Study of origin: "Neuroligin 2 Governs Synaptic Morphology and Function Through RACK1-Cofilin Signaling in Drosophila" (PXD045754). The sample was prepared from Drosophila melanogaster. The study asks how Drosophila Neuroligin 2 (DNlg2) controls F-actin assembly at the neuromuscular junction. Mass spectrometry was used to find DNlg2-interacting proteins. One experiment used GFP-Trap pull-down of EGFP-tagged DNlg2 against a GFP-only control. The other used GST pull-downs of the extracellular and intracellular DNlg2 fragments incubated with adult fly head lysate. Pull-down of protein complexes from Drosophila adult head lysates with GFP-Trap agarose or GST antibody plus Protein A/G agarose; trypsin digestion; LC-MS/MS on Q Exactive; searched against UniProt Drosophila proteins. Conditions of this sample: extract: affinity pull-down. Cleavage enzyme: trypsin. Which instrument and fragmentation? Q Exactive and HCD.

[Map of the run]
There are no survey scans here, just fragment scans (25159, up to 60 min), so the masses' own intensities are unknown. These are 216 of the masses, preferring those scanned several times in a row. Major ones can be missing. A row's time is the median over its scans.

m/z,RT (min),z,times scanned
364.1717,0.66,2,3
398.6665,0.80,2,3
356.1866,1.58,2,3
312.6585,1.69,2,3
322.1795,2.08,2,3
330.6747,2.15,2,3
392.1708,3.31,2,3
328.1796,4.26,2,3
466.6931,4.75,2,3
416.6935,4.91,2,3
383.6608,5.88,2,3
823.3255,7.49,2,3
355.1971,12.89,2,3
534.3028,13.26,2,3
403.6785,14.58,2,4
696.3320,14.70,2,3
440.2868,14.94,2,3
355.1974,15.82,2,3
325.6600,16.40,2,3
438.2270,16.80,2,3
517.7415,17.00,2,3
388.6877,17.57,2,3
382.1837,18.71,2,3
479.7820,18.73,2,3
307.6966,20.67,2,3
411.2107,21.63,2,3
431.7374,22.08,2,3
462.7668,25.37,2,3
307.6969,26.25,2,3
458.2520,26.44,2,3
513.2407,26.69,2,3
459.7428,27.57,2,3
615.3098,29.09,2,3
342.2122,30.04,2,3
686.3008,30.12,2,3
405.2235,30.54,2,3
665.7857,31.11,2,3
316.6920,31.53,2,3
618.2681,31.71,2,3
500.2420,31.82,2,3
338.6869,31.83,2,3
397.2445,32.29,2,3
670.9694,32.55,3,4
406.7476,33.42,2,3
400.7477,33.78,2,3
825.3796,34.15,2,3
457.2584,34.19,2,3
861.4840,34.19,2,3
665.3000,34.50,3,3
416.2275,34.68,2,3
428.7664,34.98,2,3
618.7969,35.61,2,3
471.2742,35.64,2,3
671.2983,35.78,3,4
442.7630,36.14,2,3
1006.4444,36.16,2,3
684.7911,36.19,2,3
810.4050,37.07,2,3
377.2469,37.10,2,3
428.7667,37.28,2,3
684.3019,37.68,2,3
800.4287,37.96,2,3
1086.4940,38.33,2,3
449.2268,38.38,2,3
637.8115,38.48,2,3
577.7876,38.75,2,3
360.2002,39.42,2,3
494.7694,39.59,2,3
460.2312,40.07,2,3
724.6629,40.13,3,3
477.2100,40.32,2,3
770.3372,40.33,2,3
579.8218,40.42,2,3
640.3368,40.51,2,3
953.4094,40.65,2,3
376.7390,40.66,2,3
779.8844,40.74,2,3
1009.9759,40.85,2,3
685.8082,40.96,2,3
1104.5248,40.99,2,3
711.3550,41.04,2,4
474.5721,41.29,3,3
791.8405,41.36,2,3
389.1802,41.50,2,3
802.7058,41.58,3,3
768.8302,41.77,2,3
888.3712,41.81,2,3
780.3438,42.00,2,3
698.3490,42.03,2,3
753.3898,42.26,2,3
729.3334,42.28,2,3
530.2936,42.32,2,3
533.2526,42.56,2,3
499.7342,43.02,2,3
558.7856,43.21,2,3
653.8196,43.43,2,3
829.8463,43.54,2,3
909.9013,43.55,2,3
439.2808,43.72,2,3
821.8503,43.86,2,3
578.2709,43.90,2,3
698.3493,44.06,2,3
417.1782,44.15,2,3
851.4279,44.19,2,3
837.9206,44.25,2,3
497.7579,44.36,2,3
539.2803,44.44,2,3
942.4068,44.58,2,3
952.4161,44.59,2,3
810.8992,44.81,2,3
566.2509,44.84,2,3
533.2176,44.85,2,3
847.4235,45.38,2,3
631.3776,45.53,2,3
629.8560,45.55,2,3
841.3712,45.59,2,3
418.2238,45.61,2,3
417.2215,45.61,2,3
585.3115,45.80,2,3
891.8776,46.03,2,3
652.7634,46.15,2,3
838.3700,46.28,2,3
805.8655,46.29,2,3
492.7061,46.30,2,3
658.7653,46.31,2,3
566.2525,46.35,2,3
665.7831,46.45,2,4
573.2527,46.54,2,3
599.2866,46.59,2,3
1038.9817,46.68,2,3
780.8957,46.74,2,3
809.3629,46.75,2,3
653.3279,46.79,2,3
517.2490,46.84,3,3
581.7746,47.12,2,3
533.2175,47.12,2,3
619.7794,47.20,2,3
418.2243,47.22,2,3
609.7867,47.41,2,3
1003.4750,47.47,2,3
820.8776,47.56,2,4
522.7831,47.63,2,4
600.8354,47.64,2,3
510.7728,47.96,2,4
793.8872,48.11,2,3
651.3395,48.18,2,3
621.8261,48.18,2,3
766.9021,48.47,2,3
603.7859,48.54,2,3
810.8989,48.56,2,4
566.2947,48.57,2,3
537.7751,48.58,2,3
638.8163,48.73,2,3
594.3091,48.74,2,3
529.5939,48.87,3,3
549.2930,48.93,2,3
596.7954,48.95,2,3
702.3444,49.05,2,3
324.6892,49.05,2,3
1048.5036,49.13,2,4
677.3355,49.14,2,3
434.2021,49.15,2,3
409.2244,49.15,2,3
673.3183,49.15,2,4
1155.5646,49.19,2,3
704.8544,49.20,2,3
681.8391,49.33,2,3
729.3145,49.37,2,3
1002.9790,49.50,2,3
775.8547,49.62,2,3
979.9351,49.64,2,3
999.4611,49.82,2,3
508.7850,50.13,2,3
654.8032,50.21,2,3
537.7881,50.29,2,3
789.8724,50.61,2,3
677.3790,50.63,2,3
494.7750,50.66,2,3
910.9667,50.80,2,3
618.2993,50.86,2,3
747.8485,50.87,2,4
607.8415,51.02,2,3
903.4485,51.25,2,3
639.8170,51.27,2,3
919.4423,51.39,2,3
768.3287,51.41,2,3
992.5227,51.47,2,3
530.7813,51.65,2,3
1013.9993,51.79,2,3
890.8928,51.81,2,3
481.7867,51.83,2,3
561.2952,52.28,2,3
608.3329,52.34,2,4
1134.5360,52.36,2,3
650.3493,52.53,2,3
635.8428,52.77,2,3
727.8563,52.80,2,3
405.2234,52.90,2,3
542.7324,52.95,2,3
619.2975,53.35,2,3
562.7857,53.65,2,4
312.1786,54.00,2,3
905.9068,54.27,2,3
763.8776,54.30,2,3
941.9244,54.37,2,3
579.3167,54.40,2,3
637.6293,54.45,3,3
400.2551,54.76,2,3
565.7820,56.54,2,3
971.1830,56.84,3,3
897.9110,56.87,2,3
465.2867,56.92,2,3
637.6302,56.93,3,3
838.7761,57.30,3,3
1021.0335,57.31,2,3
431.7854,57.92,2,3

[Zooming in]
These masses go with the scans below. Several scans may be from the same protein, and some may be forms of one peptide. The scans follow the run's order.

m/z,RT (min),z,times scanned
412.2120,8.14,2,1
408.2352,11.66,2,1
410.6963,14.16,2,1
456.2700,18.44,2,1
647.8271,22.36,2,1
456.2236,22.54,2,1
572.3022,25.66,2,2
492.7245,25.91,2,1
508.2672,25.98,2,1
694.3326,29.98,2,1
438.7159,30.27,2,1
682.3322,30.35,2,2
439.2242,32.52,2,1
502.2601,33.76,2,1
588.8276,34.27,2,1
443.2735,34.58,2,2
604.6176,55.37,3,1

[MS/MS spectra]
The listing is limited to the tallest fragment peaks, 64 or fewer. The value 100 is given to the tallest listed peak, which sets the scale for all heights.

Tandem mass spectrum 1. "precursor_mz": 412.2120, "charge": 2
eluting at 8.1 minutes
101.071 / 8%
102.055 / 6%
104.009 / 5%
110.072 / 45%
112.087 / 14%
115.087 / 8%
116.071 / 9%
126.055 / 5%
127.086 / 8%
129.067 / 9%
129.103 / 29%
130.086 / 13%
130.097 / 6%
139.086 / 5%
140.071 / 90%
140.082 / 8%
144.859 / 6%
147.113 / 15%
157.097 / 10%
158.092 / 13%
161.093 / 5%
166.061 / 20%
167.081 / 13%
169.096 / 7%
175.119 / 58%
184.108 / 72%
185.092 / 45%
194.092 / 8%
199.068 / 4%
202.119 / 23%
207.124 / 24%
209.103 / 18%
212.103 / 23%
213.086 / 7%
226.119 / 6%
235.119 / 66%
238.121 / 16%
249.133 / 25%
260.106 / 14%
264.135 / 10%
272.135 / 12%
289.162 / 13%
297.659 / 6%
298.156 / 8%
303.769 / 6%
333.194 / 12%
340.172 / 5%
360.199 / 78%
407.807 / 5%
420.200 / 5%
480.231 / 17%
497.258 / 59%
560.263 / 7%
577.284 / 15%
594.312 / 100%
Peak labels: 101.071 -> a(1) | 110.072 -> imm. H | 112.087 -> imm. R-NH3 | 158.092 -> y(1)-NH3 | 175.119 -> y(1) | 202.119 -> a(2) | 207.124 -> internal PH-CO | 209.103 -> internal HA | 212.103 -> b(2)-H2O | 213.086 -> b(2)-NH3 | 235.119 -> internal PH | 249.133 -> y(4)^2+ | 272.135 -> y(2)-NH3 | 289.162 -> y(2) | 297.659 -> y(5)^2+ | 360.199 -> y(3) | 420.200 -> internal PHAN | 480.231 -> y(4)-NH3 | 497.258 -> y(4) | 577.284 -> y(5)-NH3 | 594.312 -> y(5)
Peptide call: QTPHANR
Probability correct: 0.99
Runners-up: nothing close
Protein: very-long-chain enoyl-CoA reductase (Tecr, Q95R45)

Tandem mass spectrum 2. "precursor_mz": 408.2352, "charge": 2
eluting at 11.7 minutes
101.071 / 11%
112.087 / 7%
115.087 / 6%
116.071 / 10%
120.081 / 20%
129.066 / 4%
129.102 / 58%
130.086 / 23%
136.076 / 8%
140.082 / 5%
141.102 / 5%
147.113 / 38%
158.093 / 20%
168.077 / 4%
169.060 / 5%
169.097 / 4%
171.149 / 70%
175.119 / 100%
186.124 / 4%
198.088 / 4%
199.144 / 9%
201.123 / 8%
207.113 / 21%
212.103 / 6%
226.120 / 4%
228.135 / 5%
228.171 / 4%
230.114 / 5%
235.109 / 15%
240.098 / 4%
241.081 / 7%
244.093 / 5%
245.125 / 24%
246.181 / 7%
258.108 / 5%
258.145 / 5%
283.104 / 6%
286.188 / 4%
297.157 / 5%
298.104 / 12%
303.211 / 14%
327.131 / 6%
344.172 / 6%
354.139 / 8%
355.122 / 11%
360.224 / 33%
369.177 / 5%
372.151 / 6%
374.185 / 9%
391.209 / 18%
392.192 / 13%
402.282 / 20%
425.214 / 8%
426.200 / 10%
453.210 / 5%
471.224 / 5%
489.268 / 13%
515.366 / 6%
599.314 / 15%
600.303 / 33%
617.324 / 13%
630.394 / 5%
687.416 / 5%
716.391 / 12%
Peak labels: 101.071 -> imm. Q | 129.102 -> y(1)-H2O | 130.086 -> y(1)-NH3 | 147.113 -> y(1) | 171.149 -> a(2) | 199.144 -> b(2) | 228.171 -> y(2)-H2O | 244.093 -> internal EGG | 246.181 -> y(2) | 360.224 -> y(4) | 372.151 -> internal QEGG | 489.268 -> y(5) | 599.314 -> y(6)-H2O | 600.303 -> y(6)-NH3 | 617.324 -> y(6) | 716.391 -> y(7)
Peptide call: VVQEGGVK
Probability correct: 0.99
Runners-up: nothing close
Protein: SD10334p (unc-45, Q960B1)

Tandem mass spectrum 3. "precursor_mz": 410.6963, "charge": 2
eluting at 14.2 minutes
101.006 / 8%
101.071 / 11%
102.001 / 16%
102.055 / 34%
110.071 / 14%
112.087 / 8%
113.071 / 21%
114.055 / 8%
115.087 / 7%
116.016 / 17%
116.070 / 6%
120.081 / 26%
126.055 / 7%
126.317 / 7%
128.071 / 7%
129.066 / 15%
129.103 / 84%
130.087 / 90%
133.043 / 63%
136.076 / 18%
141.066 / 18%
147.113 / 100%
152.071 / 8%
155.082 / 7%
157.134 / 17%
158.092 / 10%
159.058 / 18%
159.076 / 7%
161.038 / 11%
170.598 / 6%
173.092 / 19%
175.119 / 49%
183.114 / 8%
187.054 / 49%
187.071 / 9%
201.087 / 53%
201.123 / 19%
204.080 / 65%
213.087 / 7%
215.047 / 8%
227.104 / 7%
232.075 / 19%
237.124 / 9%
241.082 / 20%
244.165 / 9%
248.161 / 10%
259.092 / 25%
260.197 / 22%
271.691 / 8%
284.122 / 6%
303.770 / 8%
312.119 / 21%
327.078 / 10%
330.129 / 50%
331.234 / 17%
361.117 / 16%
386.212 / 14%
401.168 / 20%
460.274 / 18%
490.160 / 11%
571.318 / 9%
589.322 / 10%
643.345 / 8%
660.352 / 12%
Peak labels: 102.055 -> imm. E | 129.103 -> y(1)-H2O | 130.087 -> y(1)-NH3 | 133.043 -> a(1) | 147.113 -> y(1) | 204.080 -> a(2) | 232.075 -> b(2) | 260.197 -> y(2) | 312.119 -> internal AEE-H2O | 330.129 -> internal AEE | 331.234 -> y(3) | 361.117 -> b(3) | 401.168 -> internal AEEA | 460.274 -> y(4) | 490.160 -> b(4) | 589.322 -> y(5) | 660.352 -> y(6)
Peptide call: C[Carbamidomethyl]AEEAIK
Probability correct: 0.99
Runners-up: nothing close
Protein: glycerol kinase (Gk2, Q961K9)

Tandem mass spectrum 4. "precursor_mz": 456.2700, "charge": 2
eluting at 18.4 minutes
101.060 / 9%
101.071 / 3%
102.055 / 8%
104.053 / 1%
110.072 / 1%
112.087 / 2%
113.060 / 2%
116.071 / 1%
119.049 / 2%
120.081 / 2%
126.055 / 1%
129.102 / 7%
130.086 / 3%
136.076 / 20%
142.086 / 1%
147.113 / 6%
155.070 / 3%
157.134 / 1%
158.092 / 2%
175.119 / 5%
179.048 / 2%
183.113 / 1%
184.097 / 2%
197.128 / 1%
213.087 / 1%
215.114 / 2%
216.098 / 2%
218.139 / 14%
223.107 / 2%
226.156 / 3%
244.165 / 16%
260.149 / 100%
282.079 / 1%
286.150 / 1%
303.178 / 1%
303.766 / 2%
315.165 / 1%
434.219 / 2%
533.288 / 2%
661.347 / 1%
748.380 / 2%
Peak labels: none
Peptide call: no reliable match

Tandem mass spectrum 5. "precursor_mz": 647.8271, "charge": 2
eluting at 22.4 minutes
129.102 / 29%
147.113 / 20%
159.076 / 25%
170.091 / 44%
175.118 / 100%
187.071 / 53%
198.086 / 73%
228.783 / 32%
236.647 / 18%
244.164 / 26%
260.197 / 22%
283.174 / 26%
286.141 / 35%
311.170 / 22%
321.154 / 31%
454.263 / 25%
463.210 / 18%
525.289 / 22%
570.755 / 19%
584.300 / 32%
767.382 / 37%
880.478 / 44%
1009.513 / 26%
Peak labels: 159.076 -> a(2) | 175.118 -> y(1) | 187.071 -> b(2) | 286.141 -> b(3) | 525.289 -> y(4) | 767.382 -> y(6) | 880.478 -> y(7) | 1009.513 -> y(8)
Peptide call: DAVEINQVHNR
Probability correct: 0.99
Runners-up: nothing close
Protein: Ryanodine receptor (RyR, Q24498)

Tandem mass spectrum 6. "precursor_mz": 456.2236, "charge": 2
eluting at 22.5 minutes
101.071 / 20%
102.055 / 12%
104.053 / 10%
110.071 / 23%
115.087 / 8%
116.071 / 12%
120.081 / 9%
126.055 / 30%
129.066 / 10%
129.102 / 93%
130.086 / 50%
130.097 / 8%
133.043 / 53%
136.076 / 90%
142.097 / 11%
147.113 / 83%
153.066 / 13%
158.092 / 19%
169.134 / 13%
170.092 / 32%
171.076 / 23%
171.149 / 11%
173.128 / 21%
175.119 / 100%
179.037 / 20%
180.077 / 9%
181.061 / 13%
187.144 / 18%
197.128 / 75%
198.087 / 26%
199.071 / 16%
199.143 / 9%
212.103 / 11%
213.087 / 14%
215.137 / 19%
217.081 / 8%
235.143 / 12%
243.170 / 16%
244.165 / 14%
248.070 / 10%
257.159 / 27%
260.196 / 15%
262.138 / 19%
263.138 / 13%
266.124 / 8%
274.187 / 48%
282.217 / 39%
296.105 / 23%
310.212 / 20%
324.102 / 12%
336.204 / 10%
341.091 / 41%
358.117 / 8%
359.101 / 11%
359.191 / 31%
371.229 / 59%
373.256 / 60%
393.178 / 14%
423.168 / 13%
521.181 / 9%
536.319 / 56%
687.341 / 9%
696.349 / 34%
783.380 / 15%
Peak labels: 101.071 -> a(1) | 133.043 -> imm. C(cam) | 136.076 -> imm. Y | 158.092 -> y(1)-NH3 | 175.119 -> y(1) | 198.087 -> b(2)-H2O | 199.071 -> b(2)-NH3 | 257.159 -> y(2)-NH3 | 274.187 -> y(2) | 358.117 -> b(3)-H2O | 359.101 -> b(3)-NH3 | 373.256 -> y(3) | 423.168 -> internal C[Carbamidomethyl]YV | 521.181 -> b(4)-H2O | 536.319 -> y(4) | 696.349 -> y(5) | 783.380 -> y(6)
Peptide call: QSC[Carbamidomethyl]YVVR
Probability correct: 0.99
Runners-up: nothing close
Protein: Ryanodine receptor (RyR, Q24498)

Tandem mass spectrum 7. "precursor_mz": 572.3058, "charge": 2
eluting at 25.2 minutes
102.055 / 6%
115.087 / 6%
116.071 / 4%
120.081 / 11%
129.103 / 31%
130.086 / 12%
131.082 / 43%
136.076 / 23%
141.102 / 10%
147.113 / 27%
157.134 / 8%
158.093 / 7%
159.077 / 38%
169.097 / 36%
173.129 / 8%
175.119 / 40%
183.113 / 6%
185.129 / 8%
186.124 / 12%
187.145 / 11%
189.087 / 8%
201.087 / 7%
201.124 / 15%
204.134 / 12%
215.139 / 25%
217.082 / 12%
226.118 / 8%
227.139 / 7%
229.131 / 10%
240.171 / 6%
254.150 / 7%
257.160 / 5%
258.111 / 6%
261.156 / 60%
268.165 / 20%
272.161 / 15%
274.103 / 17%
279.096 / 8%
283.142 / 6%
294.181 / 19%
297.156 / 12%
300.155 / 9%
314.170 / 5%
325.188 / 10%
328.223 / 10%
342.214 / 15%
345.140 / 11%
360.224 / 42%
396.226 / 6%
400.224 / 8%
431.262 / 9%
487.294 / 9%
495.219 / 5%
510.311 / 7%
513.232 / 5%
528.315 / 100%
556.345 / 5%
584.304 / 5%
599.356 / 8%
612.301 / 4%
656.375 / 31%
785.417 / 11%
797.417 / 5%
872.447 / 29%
Peak labels: 102.055 -> imm. E | 129.103 -> y(1)-H2O | 130.086 -> y(1)-NH3 | 131.082 -> a(2) | 141.102 -> internal AP-CO | 147.113 -> y(1) | 157.134 -> internal AI-CO | 159.077 -> b(2) | 169.097 -> internal AP | 173.129 -> internal IS-CO | 183.113 -> internal IS-H2O | 185.129 -> internal AI | 186.124 -> y(2)-H2O | 189.087 -> internal SE-CO | 201.124 -> internal IS | 204.134 -> y(2) | 217.082 -> internal SE | 226.118 -> internal GAP | 254.150 -> b(3)-H2O | 258.111 -> internal EGA | 261.156 -> y(3) | 268.165 -> internal PAV | 272.161 -> b(3) | 274.103 -> internal SEG | 297.156 -> internal GAPA | 325.188 -> internal PAVG | 342.214 -> y(4)-H2O | 345.140 -> internal SEGA | 360.224 -> y(4) | 431.262 -> y(5) | 528.315 -> y(6) | 599.356 -> y(7) | 656.375 -> y(8) | 785.417 -> y(9) | 872.447 -> y(10)
Peptide call: SAISEGAPAVGGK
Probability correct: 0.99
Runners-up: nothing close
Protein: Ryanodine receptor (RyR, Q24498)

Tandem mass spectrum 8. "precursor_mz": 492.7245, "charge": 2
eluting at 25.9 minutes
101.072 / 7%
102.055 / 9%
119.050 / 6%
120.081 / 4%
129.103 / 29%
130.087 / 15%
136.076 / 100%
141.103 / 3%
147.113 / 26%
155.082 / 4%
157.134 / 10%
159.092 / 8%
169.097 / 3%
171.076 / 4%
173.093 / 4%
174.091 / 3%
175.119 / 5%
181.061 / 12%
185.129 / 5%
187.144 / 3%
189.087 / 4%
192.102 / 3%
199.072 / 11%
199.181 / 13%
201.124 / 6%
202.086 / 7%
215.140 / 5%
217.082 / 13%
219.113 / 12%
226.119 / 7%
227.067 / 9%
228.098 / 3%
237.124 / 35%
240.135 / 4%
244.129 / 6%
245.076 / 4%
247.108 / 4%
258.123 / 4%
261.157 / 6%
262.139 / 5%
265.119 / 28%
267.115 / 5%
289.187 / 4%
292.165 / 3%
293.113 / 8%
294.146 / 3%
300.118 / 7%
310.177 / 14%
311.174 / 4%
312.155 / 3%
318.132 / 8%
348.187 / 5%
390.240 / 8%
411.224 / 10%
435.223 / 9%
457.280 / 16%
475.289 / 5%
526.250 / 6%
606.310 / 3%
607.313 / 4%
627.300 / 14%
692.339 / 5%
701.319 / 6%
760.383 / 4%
Peak labels: 102.055 -> imm. E | 129.103 -> y(1)-H2O | 130.087 -> y(1)-NH3 | 136.076 -> imm. Y | 147.113 -> y(1) | 159.092 -> imm. W | 244.129 -> y(2)-NH3 | 261.157 -> y(2) | 265.119 -> a(2) | 293.113 -> b(2) | 348.187 -> y(3) | 435.223 -> y(4) | 692.339 -> y(6)
Peptide call: YEAWSSNK
Probability correct: 0.99
Runners-up: nothing close
Protein: IP16171p (CG8628-RA, B3LF68)

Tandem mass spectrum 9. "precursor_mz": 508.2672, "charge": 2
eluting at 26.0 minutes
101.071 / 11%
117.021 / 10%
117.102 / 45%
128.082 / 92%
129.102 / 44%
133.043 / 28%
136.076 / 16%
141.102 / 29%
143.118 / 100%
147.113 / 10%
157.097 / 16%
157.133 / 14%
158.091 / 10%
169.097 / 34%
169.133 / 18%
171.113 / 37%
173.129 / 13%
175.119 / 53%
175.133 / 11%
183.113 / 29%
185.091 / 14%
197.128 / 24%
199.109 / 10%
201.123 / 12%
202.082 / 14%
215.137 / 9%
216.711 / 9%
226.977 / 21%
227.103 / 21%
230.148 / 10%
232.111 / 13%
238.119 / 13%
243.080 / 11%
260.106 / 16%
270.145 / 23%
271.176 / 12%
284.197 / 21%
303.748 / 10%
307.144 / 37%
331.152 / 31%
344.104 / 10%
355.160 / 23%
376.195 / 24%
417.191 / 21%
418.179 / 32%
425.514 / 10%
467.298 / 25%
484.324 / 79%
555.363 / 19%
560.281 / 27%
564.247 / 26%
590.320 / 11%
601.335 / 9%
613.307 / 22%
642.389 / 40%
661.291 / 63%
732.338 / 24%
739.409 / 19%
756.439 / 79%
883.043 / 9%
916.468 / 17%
Peak labels: 133.043 -> imm. C(cam) | 158.091 -> y(1)-NH3 | 175.119 -> y(1) | 232.111 -> a(2) | 260.106 -> b(2) | 271.176 -> y(2)-NH3 | 467.298 -> y(4)-NH3 | 484.324 -> y(4) | 555.363 -> y(5) | 642.389 -> y(6) | 739.409 -> y(7)-NH3 | 756.439 -> y(7) | 916.468 -> y(8)
Peptide call: VC[Carbamidomethyl]NSAPVLR
Probability correct: 0.90
Runners-up: nothing close
Protein: Methionine--tRNA ligase, cytoplasmic (MetRS, A1ZBE9)

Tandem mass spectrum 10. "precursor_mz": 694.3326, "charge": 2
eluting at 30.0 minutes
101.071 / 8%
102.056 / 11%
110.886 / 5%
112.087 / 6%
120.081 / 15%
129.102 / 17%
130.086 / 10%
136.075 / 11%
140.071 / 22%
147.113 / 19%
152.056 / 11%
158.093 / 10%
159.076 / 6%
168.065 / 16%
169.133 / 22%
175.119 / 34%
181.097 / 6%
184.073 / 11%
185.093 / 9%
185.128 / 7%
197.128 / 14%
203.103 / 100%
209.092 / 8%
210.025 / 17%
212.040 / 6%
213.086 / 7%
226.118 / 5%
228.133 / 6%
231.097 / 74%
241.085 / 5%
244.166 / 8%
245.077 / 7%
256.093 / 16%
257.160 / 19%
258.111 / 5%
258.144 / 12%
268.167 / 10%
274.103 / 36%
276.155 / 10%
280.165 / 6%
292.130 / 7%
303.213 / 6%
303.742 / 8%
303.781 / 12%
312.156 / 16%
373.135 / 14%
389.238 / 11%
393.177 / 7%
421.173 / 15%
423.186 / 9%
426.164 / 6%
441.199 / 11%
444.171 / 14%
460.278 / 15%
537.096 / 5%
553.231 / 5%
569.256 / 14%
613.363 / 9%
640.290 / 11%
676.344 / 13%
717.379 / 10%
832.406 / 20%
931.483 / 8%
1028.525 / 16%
Peak labels: 101.071 -> imm. Q | 102.056 -> imm. E | 129.102 -> y(1)-H2O | 130.086 -> y(1)-NH3 | 147.113 -> y(1) | 203.103 -> a(2) | 213.086 -> b(2)-H2O | 231.097 -> b(2) | 258.144 -> y(2)-H2O | 276.155 -> y(2) | 312.156 -> internal PVD | 373.135 -> internal DEQ | 389.238 -> y(3) | 441.199 -> internal EPVD | 444.171 -> internal DEQA | 460.278 -> y(4) | 569.256 -> internal PVDEQ | 640.290 -> internal PVDEQA | 717.379 -> y(6) | 832.406 -> y(7) | 931.483 -> y(8) | 1028.525 -> y(9)
Peptide call: TEEPVDEQALEK
Probability correct: 0.99
Runners-up: nothing close
Protein: Ryanodine receptor (RyR, Q24498)

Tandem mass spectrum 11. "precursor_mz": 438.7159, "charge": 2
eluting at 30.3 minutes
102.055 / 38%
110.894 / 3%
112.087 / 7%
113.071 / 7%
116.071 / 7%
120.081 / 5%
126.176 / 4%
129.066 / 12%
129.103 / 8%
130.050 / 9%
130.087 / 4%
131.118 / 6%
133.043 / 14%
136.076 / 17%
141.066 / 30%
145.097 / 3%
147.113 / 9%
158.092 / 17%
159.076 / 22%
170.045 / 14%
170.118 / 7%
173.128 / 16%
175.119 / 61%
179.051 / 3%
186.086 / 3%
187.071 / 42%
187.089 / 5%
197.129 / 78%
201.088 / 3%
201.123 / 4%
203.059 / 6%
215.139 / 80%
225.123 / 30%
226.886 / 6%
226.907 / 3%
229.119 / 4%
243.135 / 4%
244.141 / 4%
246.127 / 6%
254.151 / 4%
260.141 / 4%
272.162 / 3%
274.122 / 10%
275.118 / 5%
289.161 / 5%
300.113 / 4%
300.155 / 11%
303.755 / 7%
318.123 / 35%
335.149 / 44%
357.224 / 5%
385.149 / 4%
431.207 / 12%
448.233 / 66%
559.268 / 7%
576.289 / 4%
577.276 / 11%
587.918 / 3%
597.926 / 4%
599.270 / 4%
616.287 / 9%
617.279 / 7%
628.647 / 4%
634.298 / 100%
Peak labels: 102.055 -> a(1) | 112.087 -> imm. R-NH3 | 133.043 -> imm. C(cam) | 158.092 -> y(1)-NH3 | 159.076 -> internal GE-CO | 175.119 -> y(1) | 187.071 -> internal GE | 215.139 -> a(2) | 225.123 -> b(2)-H2O | 243.135 -> b(2) | 246.127 -> internal LC[Carbamidomethyl]-CO | 272.162 -> a(3) | 274.122 -> internal LC[Carbamidomethyl] | 300.155 -> b(3) | 318.123 -> y(2)-NH3 | 335.149 -> y(2) | 431.207 -> y(3)-NH3 | 448.233 -> y(3) | 559.268 -> y(4)-H2O | 577.276 -> y(4) | 616.287 -> y(5)-H2O | 634.298 -> y(5)
Peptide call: ELGELC[Carbamidomethyl]R
Probability correct: 0.98
Runners-up: nothing close
Protein: Alanine--glyoxylate aminotransferase (Agxt, Q9W3Z3)

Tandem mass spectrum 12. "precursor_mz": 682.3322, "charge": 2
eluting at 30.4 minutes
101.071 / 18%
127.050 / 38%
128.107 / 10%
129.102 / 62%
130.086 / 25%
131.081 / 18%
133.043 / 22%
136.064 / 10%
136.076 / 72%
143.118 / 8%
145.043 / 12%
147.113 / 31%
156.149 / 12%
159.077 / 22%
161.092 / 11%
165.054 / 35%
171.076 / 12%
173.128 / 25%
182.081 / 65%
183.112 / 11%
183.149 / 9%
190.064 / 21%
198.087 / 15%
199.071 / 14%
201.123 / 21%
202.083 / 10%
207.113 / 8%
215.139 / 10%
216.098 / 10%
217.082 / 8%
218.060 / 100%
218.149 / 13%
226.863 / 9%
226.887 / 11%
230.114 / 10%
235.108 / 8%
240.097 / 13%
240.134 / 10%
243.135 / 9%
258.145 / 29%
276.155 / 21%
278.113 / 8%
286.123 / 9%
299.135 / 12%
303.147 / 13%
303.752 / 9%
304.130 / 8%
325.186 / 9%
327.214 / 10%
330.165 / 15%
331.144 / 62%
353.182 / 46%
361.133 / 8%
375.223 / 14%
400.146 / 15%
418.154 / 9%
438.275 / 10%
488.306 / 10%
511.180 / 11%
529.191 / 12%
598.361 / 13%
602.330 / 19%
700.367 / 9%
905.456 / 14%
Peak labels: 101.071 -> imm. Q | 129.102 -> y(1)-H2O | 130.086 -> y(1)-NH3 | 133.043 -> a(1) | 147.113 -> y(1) | 190.064 -> a(2) | 218.060 -> b(2) | 258.145 -> y(2)-H2O | 276.155 -> y(2) | 303.147 -> a(3) | 330.165 -> internal SEL | 331.144 -> b(3) | 375.223 -> y(3) | 418.154 -> internal SNSE | 488.306 -> y(4) | 905.456 -> y(8)
Peptide call: C[Carbamidomethyl]GLQSNSELVEK
Probability correct: 0.99
Runners-up: nothing close
Protein: Ryanodine receptor (RyR, Q24498)

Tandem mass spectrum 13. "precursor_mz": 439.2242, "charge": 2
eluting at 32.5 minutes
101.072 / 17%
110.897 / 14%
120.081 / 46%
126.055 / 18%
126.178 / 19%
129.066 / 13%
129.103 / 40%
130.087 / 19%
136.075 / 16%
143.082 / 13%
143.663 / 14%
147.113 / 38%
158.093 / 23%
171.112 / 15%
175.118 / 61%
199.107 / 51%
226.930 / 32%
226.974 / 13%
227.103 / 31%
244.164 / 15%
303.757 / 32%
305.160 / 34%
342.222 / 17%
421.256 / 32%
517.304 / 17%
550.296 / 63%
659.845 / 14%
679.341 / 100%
Peak labels: 120.081 -> imm. F | 158.093 -> y(1)-NH3 | 171.112 -> a(2) | 175.118 -> y(1) | 199.107 -> b(2) | 227.103 -> internal PE | 305.160 -> y(2)-NH3 | 421.256 -> y(3) | 550.296 -> y(4) | 679.341 -> y(5)
Peptide call: TPEEVFR
Probability correct: 0.95
Runners-up: nothing close
Protein: Ryanodine receptor (RyR, Q24498)

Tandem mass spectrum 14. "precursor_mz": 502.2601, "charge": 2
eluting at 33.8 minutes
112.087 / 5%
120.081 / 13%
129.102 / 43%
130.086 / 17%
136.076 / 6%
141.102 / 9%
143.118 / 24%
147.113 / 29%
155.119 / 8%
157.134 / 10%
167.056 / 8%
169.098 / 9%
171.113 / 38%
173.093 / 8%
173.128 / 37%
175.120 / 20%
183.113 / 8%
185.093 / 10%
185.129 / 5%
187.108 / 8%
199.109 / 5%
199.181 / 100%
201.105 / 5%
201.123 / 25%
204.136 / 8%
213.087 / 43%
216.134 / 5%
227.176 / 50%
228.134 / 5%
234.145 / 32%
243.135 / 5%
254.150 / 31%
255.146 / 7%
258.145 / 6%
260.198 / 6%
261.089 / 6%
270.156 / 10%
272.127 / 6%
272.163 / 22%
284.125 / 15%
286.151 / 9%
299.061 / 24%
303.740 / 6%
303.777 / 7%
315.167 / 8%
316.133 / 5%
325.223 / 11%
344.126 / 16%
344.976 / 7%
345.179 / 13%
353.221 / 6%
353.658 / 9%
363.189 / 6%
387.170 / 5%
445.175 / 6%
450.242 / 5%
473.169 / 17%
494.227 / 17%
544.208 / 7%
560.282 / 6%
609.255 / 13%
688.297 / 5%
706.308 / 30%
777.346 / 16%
Peak labels: 129.102 -> y(1)-H2O | 130.086 -> y(1)-NH3 | 147.113 -> y(1) | 199.181 -> a(2) | 216.134 -> y(2)-H2O | 227.176 -> b(2) | 234.145 -> y(2) | 284.125 -> internal APD | 344.126 -> internal PDM | 345.179 -> y(3)-H2O | 353.658 -> y(6)^2+ | 363.189 -> y(3) | 473.169 -> internal PDME | 494.227 -> y(4) | 609.255 -> y(5) | 688.297 -> y(6)-H2O | 706.308 -> y(6) | 777.346 -> y(7)
Peptide call: LLAPDMESK
Probability correct: 0.99
Runners-up: nothing close
Protein: SD10334p (unc-45, Q960B1)

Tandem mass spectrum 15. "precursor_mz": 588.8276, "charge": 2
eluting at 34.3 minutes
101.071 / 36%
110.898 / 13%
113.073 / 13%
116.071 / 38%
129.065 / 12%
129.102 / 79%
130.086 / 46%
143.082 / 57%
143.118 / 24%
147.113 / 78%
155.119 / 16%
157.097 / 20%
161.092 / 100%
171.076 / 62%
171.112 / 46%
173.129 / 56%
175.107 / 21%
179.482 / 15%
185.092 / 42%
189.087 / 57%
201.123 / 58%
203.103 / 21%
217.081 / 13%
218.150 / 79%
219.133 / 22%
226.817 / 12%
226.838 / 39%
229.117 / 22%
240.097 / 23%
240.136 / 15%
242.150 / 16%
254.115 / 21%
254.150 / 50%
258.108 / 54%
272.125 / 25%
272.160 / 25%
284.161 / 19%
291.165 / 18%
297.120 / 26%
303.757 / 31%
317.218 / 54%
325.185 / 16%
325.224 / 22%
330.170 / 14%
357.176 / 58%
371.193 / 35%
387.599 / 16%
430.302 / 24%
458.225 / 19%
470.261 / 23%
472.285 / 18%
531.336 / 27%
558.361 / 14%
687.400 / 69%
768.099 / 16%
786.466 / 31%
Peak labels: 101.071 -> imm. Q | 129.102 -> y(1)-H2O | 130.086 -> y(1)-NH3 | 147.113 -> y(1) | 161.092 -> a(2) | 171.076 -> b(2)-H2O | 189.087 -> b(2) | 201.123 -> y(2)-NH3 | 218.150 -> y(2) | 272.125 -> b(3)-H2O | 317.218 -> y(3) | 357.176 -> internal VEQ | 371.193 -> internal EQI | 430.302 -> y(4) | 458.225 -> internal TVEQ | 470.261 -> internal VEQI | 558.361 -> y(5) | 687.400 -> y(6) | 786.466 -> y(7)
Peptide call: TSTTVEQIVAK
Probability correct: 0.99
Runners-up: nothing close
Protein: glycerol kinase (Gk2, Q961K9)

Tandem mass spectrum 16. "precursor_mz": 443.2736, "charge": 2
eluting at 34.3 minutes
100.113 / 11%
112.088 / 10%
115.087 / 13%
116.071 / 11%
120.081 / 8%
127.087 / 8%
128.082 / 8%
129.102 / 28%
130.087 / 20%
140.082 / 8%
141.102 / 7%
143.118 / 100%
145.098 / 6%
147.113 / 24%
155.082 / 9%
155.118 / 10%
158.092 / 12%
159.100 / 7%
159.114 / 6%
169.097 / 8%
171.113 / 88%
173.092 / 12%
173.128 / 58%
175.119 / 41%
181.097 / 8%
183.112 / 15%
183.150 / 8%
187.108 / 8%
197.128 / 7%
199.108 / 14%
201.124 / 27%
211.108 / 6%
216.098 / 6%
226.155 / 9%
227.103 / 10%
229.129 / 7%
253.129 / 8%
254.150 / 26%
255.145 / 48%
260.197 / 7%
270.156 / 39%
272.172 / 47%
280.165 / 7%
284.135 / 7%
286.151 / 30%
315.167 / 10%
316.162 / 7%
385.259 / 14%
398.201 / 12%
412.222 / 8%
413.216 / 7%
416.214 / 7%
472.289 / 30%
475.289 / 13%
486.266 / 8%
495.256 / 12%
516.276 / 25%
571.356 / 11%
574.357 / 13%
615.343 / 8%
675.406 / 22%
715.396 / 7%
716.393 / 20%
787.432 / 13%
Peak labels: 129.102 -> y(1)-H2O | 130.087 -> y(1)-NH3 | 147.113 -> y(1) | 183.150 -> a(2) | 260.197 -> y(2) | 475.289 -> y(4) | 574.357 -> y(5) | 675.406 -> y(6)
Peptide call: LPTVNTIK
Probability correct: 0.90
Runners-up: nothing close
Protein: Alanine--glyoxylate aminotransferase (Agxt, Q9W3Z3)

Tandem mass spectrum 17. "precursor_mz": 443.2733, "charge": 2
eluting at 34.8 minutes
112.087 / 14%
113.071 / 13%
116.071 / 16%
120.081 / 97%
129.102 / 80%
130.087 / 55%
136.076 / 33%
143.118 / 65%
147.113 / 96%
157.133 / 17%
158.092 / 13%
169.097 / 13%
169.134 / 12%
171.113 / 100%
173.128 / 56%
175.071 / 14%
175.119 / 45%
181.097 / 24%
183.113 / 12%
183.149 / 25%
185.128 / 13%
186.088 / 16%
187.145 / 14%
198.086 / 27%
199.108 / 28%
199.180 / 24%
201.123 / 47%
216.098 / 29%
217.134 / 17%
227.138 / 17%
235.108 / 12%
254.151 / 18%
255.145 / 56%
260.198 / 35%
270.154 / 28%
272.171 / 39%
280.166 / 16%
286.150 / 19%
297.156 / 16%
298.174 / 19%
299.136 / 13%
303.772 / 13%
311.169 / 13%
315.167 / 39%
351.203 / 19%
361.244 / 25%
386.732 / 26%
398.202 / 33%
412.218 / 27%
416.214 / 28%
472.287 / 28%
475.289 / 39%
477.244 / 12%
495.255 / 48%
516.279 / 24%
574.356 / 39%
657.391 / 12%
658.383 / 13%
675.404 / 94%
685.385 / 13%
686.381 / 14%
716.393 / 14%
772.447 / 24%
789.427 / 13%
The same precursor as scan 16. Recurring here: scan 16's y(1), y(2), y(4), y(5) and y(6).
Peak labels: 129.102 -> y(1)-H2O | 130.087 -> y(1)-NH3 | 147.113 -> y(1) | 183.149 -> a(2) | 260.198 -> y(2) | 280.166 -> internal PTV-H2O | 297.156 -> internal TVN-H2O | 298.174 -> internal PTV | 315.167 -> internal TVN | 361.244 -> y(3) | 386.732 -> y(7)^2+ | 412.218 -> internal PTVN | 416.214 -> internal TVNT | 475.289 -> y(4) | 574.356 -> y(5) | 657.391 -> y(6)-H2O | 658.383 -> y(6)-NH3 | 675.404 -> y(6)
Peptide call: LPTVNTIK
Probability correct: 0.99
Runners-up: nothing close
Protein: Alanine--glyoxylate aminotransferase (Agxt, Q9W3Z3)

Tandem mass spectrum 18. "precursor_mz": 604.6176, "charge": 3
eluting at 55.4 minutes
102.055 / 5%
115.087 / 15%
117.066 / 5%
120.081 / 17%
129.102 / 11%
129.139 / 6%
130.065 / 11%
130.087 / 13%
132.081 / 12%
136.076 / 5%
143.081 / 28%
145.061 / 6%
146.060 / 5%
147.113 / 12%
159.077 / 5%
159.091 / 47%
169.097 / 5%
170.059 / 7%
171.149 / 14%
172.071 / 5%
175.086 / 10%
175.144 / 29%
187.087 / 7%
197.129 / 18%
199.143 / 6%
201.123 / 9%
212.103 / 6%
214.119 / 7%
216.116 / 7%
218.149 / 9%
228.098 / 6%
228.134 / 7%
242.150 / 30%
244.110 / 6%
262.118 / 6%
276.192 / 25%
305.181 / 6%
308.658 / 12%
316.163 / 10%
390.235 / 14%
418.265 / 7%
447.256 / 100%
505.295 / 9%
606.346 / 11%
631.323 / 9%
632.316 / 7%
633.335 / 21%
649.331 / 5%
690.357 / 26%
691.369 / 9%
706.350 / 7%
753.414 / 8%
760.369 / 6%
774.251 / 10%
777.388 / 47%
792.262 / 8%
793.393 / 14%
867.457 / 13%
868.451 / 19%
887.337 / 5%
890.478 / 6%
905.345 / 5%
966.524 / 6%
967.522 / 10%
Peak labels: none
Peptide call: unknown
Several fragments fit a peptide of similar m/z: AAVVNFTSSLAK, 2+, precursor 604.34. Ions: 143.081 -> b(2) | 147.113 -> y(1) | 218.149 -> y(2) | 242.150 -> b(3) | 418.265 -> y(4) | 505.295 -> y(5) | 606.346 -> y(6) | 753.414 -> y(7) | 867.457 -> y(8) | 966.524 -> y(9)

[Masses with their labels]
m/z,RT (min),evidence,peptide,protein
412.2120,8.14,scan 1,QTPHANR,Tecr
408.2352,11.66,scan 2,VVQEGGVK,unc-45
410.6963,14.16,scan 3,C[Carbamidomethyl]AEEAIK,Gk2
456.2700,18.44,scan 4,unknown,-
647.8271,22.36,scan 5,DAVEINQVHNR,RyR
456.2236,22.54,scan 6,QSC[Carbamidomethyl]YVVR,RyR
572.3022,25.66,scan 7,SAISEGAPAVGGK,RyR
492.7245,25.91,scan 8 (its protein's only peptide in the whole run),YEAWSSNK,IP16171p (B3LF68) (rests on one peptide)
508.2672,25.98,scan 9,VC[Carbamidomethyl]NSAPVLR,MetRS
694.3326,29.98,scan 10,TEEPVDEQALEK,RyR
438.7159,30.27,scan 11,ELGELC[Carbamidomethyl]R,Agxt
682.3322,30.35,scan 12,C[Carbamidomethyl]GLQSNSELVEK,RyR
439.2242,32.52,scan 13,TPEEVFR,RyR
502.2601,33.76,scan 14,LLAPDMESK,unc-45
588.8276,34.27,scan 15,TSTTVEQIVAK,Gk2
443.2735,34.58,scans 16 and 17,LPTVNTIK,Agxt
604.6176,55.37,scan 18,unknown,-

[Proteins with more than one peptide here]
- Scans 2 and 14: 2 peptides of SD10334p (unc-45, Q960B1). These scans cover residues 393-401 and 669-676 of its 947 residues.
- Scans 3 and 15: 2 peptides of glycerol kinase (Gk2, Q961K9). These scans cover residues 87-93 and 139-149 of its 576 residues.
- Scans 5, 6, 7, 10, 12 and 13: 6 peptides of Ryanodine receptor (RyR, Q24498). These scans cover residues 1589-1595, 1918-1928, 2156-2162, 2393-2404, 3587-3599 and 3694-3705 of its 5127 residues.
- Scans 11, 16 and 17: 2 peptides of Alanine--glyoxylate aminotransferase (Agxt, Q9W3Z3). These scans cover residues 164-170 and 314-321 of its 394 residues.